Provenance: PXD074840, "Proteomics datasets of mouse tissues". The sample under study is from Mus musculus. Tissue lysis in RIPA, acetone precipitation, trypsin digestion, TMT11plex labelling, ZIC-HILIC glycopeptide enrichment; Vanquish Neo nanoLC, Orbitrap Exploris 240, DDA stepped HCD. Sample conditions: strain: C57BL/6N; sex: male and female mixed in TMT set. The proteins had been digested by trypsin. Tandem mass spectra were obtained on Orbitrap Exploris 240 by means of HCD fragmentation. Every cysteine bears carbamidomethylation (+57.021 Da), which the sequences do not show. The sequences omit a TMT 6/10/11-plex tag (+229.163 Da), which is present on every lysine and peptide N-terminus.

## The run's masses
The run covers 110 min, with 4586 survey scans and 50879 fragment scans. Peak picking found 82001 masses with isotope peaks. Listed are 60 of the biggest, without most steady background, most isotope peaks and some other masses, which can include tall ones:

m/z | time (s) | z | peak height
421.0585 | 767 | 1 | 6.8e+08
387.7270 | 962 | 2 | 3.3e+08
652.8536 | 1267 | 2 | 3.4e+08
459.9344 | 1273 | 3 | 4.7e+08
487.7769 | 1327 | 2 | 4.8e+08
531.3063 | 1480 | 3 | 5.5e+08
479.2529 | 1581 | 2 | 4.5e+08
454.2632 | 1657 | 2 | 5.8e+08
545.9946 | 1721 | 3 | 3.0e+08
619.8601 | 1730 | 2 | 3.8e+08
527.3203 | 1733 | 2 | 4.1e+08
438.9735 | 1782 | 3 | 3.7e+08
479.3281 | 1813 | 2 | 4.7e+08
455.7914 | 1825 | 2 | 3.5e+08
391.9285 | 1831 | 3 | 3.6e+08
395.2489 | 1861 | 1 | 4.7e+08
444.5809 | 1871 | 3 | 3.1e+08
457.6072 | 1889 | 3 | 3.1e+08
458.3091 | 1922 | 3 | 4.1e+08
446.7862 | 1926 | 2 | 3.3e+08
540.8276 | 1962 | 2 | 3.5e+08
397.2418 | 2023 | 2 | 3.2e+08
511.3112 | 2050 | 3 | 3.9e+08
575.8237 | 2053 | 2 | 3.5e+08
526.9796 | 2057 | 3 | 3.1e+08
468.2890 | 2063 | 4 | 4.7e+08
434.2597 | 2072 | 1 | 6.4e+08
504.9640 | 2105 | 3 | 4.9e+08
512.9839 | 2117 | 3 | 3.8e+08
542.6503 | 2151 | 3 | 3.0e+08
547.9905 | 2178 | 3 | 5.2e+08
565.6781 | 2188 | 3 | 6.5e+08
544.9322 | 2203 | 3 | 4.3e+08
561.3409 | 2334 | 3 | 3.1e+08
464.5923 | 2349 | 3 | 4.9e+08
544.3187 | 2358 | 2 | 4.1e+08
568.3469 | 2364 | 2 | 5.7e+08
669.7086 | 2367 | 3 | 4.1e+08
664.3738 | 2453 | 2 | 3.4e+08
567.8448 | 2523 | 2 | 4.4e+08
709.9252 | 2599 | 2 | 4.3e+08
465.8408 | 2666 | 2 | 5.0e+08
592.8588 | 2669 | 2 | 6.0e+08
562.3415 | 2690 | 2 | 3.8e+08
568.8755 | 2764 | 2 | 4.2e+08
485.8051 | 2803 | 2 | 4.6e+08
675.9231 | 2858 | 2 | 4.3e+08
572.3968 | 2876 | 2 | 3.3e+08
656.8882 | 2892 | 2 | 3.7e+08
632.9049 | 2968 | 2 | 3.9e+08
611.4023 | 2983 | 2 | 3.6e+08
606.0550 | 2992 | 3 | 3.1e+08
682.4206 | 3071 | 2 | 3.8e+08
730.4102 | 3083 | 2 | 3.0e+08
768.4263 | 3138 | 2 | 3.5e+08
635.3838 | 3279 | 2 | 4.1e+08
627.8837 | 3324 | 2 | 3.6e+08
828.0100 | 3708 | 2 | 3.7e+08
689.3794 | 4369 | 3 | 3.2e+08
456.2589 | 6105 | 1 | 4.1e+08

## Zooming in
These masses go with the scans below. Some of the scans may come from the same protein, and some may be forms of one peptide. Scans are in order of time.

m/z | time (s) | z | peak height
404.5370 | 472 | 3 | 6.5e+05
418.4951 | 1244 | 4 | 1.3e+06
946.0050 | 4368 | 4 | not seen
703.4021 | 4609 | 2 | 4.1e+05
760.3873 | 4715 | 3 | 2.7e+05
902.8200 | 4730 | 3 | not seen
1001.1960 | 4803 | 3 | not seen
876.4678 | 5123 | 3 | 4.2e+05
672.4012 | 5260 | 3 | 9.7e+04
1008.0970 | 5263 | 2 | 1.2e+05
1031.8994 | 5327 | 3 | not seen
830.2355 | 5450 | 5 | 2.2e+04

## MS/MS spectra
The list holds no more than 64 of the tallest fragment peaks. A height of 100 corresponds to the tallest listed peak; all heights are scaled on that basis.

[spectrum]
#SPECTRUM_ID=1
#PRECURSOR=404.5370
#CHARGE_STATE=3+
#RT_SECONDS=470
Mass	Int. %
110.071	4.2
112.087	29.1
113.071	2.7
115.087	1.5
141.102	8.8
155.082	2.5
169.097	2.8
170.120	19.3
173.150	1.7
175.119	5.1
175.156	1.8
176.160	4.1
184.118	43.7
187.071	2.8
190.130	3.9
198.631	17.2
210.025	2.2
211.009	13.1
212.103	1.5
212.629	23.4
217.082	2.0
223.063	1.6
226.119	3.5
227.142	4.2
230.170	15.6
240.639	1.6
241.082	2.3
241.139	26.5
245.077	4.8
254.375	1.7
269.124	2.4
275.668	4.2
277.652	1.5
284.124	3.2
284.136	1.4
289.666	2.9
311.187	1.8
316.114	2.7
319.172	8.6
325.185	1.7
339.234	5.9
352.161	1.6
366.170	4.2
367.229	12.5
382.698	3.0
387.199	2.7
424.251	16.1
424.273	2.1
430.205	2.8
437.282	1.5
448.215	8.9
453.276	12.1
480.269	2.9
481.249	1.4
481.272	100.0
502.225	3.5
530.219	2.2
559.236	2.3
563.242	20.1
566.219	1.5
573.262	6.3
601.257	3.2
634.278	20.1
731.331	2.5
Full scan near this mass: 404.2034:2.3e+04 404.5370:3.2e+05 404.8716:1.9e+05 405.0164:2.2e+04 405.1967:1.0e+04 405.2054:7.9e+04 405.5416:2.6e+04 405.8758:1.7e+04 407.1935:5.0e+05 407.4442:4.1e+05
First choice: HGGPQDTDR (confidence 0.80)
Fragment matches:
mz,ion
110.071,immonium H
112.087,immonium R-NH3
155.082,internal GP
175.119,y1
184.118,b1^2+
212.103,internal GGP
212.629,b2^2+
217.082,internal DT
226.119,internal PQ
230.170,intact tag
241.139,b3^2+
289.666,b4^2+
339.234,a1
366.170,y6^2+
367.229,b1
424.251,b2
453.276,a3
481.272,b3
634.278,y5
731.331,y6

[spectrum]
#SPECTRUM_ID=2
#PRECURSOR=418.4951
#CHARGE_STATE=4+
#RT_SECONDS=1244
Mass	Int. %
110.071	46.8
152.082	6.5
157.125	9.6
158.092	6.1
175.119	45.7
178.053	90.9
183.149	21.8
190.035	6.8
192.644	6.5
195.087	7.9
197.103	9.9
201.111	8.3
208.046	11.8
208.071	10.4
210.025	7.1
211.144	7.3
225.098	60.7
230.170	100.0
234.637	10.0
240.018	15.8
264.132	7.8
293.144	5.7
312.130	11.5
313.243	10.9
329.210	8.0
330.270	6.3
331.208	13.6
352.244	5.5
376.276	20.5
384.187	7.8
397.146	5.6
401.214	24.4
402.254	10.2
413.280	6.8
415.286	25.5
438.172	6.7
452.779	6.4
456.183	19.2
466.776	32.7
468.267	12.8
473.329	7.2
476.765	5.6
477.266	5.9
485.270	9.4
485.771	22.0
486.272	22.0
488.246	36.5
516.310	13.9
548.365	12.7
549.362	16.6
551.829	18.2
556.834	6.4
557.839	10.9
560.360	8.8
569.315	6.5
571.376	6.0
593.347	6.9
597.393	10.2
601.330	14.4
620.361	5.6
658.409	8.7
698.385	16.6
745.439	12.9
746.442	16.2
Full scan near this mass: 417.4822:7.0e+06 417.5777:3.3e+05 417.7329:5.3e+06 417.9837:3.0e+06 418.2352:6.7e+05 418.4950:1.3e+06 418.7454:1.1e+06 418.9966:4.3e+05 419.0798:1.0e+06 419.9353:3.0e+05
First choice: SEKEVATHGVR (confidence 0.99)
Fragment matches:
mz,ion
110.071,immonium H
158.092,y1-NH3
175.119,y1
230.170,intact tag
234.637,y4^2+
331.208,y3
402.254,b3^2+
466.776,b4^2+
468.267,y4
516.310,b5^2+
551.829,b6^2+
569.315,y5
593.347,b7-H2O^2+

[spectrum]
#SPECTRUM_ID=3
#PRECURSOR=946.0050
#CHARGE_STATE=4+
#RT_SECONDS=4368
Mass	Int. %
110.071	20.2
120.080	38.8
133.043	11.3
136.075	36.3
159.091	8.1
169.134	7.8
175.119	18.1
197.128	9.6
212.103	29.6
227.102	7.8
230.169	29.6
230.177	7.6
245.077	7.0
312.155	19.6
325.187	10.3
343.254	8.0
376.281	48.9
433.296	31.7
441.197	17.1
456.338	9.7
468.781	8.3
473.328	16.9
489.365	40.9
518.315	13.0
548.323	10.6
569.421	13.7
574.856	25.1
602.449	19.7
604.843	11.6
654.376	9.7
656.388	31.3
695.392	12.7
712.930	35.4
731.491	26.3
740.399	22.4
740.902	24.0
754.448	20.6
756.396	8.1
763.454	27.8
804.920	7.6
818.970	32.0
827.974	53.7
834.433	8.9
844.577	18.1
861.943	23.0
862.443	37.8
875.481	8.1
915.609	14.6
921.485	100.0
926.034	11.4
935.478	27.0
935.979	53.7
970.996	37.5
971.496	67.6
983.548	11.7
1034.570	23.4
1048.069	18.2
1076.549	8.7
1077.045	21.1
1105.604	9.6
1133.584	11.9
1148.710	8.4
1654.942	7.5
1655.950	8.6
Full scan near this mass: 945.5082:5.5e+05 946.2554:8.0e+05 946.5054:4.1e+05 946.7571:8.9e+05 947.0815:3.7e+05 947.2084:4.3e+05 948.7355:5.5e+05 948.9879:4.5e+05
First choice: none found

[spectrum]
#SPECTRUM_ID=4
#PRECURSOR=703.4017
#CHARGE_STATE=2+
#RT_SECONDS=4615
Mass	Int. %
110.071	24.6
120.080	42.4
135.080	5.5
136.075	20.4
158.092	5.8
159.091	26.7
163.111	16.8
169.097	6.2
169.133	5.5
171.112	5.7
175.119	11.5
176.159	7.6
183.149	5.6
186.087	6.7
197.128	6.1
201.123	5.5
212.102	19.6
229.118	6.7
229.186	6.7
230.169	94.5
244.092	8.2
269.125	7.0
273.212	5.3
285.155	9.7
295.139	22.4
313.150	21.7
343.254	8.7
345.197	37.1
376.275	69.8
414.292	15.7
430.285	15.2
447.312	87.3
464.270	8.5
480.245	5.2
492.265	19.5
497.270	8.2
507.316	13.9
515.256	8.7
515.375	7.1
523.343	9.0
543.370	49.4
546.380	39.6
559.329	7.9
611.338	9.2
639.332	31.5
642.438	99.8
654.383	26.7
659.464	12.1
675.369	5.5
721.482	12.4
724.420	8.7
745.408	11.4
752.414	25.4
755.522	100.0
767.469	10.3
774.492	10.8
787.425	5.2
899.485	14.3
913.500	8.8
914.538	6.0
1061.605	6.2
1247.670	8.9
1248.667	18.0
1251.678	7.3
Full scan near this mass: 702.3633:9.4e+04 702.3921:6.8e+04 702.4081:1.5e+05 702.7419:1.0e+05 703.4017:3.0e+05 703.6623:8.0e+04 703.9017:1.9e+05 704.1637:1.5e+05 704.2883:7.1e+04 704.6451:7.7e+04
First choice: DFFLFMK (confidence 0.99)
Fragment matches:
mz,ion
120.080,immonium F
230.169,intact tag
345.197,b1
376.275,y1
464.270,a2
492.265,b2
507.316,y2
611.338,a3
639.332,b3
654.383,y3
724.420,a4
752.414,b4
767.469,y4
899.485,b5
914.538,y5
1061.605,y6
Further peaks fit a co-eluting peptide: SLLVIPNTLAVNAAQDSTDLVAK [z=4] - b2 430.285, y2 447.312, b3 543.370, y3 546.380, b4 642.438, y4 659.464, b5 755.522, y5 774.492

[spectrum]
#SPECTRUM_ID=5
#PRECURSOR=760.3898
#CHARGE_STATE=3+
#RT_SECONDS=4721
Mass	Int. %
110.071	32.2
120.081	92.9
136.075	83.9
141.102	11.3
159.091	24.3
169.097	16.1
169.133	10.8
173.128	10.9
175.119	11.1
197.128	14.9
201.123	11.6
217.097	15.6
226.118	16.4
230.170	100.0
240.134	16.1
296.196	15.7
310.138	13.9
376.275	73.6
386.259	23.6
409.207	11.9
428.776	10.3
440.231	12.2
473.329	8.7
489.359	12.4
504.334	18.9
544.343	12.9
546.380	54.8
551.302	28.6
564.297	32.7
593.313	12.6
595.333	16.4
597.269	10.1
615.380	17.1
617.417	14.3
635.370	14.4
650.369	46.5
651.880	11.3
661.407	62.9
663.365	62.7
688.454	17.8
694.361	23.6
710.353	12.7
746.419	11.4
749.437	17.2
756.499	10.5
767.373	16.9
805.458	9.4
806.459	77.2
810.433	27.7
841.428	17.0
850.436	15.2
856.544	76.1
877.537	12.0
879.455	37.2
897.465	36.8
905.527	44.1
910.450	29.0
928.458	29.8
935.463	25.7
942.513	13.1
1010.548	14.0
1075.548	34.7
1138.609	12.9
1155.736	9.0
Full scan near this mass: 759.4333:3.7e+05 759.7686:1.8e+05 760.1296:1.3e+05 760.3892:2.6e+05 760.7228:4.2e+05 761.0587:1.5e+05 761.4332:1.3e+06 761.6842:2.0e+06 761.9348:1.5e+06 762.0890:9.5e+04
First choice: FSETFSLYPQFMFHLR (confidence 0.90)
Fragment matches:
mz,ion
110.071,immonium H
120.081,immonium F
136.075,immonium Y
175.119,y1
230.170,intact tag
593.313,b3
694.361,b4
841.428,b5
850.436,y6
910.450,b6-H2O
928.458,b6
1075.548,y8

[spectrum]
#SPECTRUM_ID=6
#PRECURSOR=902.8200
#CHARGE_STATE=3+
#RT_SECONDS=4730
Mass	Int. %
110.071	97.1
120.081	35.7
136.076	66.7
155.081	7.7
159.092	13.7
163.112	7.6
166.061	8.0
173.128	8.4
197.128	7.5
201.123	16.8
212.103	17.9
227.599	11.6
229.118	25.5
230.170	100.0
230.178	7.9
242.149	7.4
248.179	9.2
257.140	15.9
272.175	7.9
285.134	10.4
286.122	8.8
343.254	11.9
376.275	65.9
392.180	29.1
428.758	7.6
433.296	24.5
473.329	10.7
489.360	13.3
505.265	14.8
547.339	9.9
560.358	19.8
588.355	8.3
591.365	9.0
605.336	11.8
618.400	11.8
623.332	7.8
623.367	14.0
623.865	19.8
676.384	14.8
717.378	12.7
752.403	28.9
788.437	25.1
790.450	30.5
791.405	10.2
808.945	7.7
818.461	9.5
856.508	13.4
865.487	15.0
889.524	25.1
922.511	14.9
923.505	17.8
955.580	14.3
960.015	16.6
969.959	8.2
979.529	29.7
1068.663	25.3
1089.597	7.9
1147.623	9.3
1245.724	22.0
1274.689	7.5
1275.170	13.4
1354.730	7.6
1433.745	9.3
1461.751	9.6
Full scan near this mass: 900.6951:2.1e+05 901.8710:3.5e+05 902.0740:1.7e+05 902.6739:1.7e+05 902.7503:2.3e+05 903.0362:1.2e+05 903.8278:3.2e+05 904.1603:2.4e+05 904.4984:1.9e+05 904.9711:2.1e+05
First choice: IMMFIGGPATQGPGMVVGDELK (confidence 0.99)
Fragment matches:
mz,ion
120.081,immonium F
212.103,internal GGP
230.170,intact tag
286.122,internal PGM
343.254,b1
376.275,y1
489.360,y2
605.336,b3
618.400,y3
752.403,b4
790.450,y5
865.487,b5
889.524,y6
922.511,b6
979.529,b7
1147.623,b9
1433.745,b12

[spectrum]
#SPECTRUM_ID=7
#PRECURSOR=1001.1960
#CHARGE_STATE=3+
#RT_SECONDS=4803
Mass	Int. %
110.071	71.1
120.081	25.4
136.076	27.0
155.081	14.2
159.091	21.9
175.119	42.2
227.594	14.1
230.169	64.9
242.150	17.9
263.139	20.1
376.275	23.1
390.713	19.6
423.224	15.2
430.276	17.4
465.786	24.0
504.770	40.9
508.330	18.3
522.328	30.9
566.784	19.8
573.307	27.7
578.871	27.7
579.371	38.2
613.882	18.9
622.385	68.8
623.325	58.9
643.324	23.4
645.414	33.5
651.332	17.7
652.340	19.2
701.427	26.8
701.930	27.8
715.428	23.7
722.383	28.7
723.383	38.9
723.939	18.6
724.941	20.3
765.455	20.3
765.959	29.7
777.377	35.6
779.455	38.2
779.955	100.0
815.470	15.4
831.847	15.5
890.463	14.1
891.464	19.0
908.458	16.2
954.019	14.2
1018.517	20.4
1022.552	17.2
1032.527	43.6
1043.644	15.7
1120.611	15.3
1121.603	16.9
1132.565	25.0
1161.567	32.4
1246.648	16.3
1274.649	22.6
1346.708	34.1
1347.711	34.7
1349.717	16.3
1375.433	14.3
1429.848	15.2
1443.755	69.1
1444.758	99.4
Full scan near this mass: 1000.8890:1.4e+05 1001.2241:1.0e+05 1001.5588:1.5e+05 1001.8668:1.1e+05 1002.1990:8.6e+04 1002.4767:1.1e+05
First choice: GMGSSQLQNLGAAVAILEGCGSIQGVVR (confidence 0.90)
Fragment matches:
mz,ion
175.119,y1
230.169,intact tag
430.276,y4
777.377,b6
815.470,y8
890.463,b7
1018.517,b8
1032.527,y10
1132.565,b9
1161.567,y11
1274.649,y12
Further peaks fit a co-eluting peptide: DIDKIISWQPPEVIQQYLSGGR [z=3] - b3 573.307, y6 652.340, y8 908.458, b5 1043.644, y10 1120.611, y12 1346.708, b8 1429.848, y13 1443.755

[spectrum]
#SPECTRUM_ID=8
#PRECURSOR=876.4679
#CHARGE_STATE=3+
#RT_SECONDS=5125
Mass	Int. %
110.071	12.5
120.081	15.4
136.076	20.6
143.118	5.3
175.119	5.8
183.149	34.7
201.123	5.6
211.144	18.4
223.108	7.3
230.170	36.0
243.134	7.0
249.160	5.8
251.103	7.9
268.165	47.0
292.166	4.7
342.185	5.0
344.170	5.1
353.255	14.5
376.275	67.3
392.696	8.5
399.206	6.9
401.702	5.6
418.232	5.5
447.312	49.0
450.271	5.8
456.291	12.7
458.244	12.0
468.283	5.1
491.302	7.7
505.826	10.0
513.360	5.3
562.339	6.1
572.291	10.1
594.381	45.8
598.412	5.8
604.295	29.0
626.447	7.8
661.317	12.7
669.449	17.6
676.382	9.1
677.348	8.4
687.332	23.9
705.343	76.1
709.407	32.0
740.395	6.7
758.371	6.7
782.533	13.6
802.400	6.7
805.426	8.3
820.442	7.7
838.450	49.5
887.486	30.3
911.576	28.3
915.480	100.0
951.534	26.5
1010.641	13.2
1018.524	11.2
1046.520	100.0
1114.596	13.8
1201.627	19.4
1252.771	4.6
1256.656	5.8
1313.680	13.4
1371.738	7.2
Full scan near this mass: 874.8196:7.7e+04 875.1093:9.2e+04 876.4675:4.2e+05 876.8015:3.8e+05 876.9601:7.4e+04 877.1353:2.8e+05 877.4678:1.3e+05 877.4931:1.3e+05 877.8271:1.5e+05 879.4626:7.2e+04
First choice: GMGETPIMPLGISYIEDFAK (confidence 0.99)
Fragment matches:
mz,ion
120.081,immonium F
136.076,immonium Y
183.149,internal PI-CO
201.123,internal IS
211.144,internal PI
223.108,internal SY-CO
230.170,intact tag
243.134,internal IE
251.103,internal SY
268.165,internal PLG
342.185,internal PIM
376.275,y1
399.206,internal MPLG
418.232,b2
447.312,y2
468.283,internal PLGIS
594.381,y3
604.295,b4
677.348,a5
687.332,b5-H2O
705.343,b5
709.407,y4
802.400,b6
820.442,y5-H2O
838.450,y5
887.486,a7
915.480,b7
951.534,y6
1018.524,a8
1046.520,b8
1114.596,y7
1201.627,y8
1256.656,b10
1313.680,b11
1371.738,y10

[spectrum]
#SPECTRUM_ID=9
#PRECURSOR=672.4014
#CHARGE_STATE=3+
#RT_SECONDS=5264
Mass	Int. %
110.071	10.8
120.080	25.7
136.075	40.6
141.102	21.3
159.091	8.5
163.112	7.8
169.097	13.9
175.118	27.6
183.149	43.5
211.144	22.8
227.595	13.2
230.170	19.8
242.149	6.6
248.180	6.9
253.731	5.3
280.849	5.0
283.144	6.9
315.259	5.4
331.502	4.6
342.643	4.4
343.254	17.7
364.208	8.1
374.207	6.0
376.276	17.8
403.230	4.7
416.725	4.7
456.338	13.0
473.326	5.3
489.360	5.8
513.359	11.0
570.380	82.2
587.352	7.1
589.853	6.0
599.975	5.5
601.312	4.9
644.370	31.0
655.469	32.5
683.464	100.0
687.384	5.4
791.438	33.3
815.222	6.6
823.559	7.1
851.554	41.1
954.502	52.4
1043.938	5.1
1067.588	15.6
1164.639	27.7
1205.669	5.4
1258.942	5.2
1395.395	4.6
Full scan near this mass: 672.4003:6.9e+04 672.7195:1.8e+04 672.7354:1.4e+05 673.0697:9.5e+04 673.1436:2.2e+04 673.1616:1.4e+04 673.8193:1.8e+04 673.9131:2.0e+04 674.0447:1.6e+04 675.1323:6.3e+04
First choice: ILGGIPAPIYFGALIDR (confidence 0.99)
Fragment matches:
mz,ion
120.080,immonium F
136.075,immonium Y
141.102,internal PA-CO
169.097,internal PA
175.118,y1
183.149,internal IP-CO
211.144,internal IP
230.170,intact tag
242.149,internal GAL
315.259,a1
343.254,b1
374.207,internal PIY
403.230,y3
456.338,b2
513.359,b3
570.380,b4
587.352,y5
644.370,y6
655.469,a5
683.464,b5
791.438,y7
823.559,a7
851.554,b7
954.502,y8
1067.588,y9
1164.639,y10

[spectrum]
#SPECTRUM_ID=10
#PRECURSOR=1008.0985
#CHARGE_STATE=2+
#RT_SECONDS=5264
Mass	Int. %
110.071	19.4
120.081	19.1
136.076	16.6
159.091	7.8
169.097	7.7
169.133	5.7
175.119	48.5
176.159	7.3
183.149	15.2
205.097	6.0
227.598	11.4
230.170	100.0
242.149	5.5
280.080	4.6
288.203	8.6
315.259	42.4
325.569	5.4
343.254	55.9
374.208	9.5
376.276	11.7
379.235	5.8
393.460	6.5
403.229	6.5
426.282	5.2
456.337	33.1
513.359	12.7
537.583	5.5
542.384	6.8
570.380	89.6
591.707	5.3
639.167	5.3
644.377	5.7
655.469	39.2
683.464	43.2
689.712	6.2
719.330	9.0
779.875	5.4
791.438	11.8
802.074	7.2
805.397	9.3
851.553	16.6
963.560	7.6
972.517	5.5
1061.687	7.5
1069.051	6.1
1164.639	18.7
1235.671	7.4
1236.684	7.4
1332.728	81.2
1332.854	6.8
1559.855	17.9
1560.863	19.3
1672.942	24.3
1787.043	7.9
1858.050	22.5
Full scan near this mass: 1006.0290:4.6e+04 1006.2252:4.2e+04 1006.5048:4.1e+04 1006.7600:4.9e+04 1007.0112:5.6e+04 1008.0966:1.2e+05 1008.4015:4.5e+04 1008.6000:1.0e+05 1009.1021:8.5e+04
Same neutral mass as scan 9, in a different charge state and at about the same time. Shared peaks include that scan's b4, b5, b7, y1, y3, y6, y7 and y10.
First choice: ILGGIPAPIYFGALIDR (confidence 0.99)
Fragment matches:
mz,ion
120.081,immonium F
136.076,immonium Y
169.097,internal PA
175.119,y1
205.097,internal FG
230.170,intact tag
242.149,internal GAL
315.259,a1
343.254,b1
374.208,internal PIY
379.235,internal IPAP
403.229,y3
456.337,b2
513.359,b3
542.384,a4
570.380,b4
644.377,y6
655.469,a5
683.464,b5
791.438,y7
851.553,b7
1061.687,b9
1164.639,y10
1235.671,y11
1236.684,y11 isotope
1332.728,y12
1559.855,y15
1560.863,y15 isotope
1672.942,y16

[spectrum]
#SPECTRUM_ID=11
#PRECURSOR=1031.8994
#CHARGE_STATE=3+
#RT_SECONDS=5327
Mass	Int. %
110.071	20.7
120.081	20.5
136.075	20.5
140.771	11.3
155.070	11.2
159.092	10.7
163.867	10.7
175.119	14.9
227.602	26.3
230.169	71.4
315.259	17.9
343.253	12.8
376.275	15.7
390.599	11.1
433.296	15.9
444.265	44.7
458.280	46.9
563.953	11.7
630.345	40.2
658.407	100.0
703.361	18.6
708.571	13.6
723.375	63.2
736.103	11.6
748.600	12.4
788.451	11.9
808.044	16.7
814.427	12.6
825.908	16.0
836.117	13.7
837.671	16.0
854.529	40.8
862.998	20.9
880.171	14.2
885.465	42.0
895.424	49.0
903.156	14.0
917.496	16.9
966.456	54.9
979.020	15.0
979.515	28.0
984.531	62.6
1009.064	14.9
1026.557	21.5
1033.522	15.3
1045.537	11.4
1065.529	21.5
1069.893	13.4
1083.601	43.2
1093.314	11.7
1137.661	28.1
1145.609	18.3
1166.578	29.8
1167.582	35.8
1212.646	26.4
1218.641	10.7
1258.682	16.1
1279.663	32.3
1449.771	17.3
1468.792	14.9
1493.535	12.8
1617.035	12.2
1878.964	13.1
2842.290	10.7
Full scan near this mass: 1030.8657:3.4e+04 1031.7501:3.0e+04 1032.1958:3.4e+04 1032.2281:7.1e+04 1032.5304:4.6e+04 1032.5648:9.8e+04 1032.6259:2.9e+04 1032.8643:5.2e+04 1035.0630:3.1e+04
First choice: IDMNLTDLLGELQRDPWPVPQGK (confidence 0.99)
Fragment matches:
mz,ion
159.092,immonium W
230.169,intact tag
315.259,a1
343.253,b1
376.275,y1
433.296,y2
458.280,b2
658.407,y4
703.361,b4
854.529,y6
917.496,b6
979.020,b15^2+
979.515,b15^2+ isotope
1137.661,y8
1145.609,b8
1218.641,b19^2+
1258.682,b9

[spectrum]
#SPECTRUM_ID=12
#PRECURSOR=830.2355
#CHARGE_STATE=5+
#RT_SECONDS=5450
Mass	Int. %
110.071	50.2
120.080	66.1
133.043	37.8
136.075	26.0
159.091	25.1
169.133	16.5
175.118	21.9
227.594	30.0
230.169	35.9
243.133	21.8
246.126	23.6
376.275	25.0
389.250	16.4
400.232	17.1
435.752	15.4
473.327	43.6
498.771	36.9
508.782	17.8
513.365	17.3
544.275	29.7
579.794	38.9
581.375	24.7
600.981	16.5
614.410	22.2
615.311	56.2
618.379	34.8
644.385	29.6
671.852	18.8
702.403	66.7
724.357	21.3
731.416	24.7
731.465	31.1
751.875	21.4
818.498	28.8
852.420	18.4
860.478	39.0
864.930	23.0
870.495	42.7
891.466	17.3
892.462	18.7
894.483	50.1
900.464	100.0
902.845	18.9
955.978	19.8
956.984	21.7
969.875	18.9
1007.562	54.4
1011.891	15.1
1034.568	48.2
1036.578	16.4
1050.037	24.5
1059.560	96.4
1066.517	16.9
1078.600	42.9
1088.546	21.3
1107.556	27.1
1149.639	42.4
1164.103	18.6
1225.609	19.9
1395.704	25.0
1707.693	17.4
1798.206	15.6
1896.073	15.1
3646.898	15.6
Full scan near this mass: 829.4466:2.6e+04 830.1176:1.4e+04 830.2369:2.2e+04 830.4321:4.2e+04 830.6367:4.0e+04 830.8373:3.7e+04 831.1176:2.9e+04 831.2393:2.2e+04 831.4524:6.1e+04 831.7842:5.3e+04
First choice: FLQLSSELCLIEGTIDGLEPGLHGLHVHQYGDLTR (confidence 0.90)
Fragment matches:
mz,ion
110.071,immonium H
120.080,immonium F
133.043,immonium C(cam)
136.075,immonium Y
175.118,y1
230.169,intact tag
389.250,y3
544.275,y5-NH3
618.379,b3
724.357,y6
731.465,b4
818.498,b5
852.420,y7
891.466,y16-H2O^2+
900.464,y16^2+
955.978,y17-H2O^2+
1034.568,b7
1050.037,y19^2+
1088.546,y9
1107.556,y20^2+
1164.103,y21^2+
1225.609,y10
1395.704,y12
Further peaks fit a co-eluting peptide: MLVEPACGAALAAIYSGILWR [z=3] - y5 644.385, b4 702.403, y6 731.416, b6 870.495, y7 894.483, y8 1007.562, y9 1078.600, y10 1149.639

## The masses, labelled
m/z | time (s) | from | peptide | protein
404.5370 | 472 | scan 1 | HGGPQDTDR (uncertain) | Ccs, if the peptide is right
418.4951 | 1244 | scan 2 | SEKEVATHGVR | Slco1a4
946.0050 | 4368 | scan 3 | unknown | -
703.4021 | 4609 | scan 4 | DFFLFMK | Slco1a4
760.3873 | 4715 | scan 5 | FSETFSLYPQFMFHLR | Sec23a
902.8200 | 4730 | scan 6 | IMMFIGGPATQGPGMVVGDELK | Sec23a
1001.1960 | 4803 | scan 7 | GMGSSQLQNLGAAVAILEGCGSIQGVVR | Ccs
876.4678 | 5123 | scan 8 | GMGETPIMPLGISYIEDFAK | Slco1a4
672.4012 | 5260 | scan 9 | ILGGIPAPIYFGALIDR | Slco1a4
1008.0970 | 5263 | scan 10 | ILGGIPAPIYFGALIDR | Slco1a4
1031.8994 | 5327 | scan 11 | IDMNLTDLLGELQRDPWPVPQGK | Sec23a
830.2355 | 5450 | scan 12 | FLQLSSELCLIEGTIDGLEPGLHGLHVHQYGDLTR | Ccs

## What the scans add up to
- Scans 2, 4, 8, 9 and 10: 4 peptides of Solute carrier organic anion transporter family member 1A4 (Slco1a4, Q9EP96). These scans cover residues 4-14, 169-188, 304-310 and 557-573 of its 670 residues.
- Scans 5, 6 and 11: 3 peptides of Protein transport protein Sec23A (Sec23a, Q01405). These scans cover residues 236-258, 286-307 and 570-585 of its 765 residues.
- Scans 7 and 12: 2 peptides of Copper chaperone for superoxide dismutase (Ccs, Q9WU84). These scans cover residues 77-139 of its 274 residues. Scan 1 may belong here too.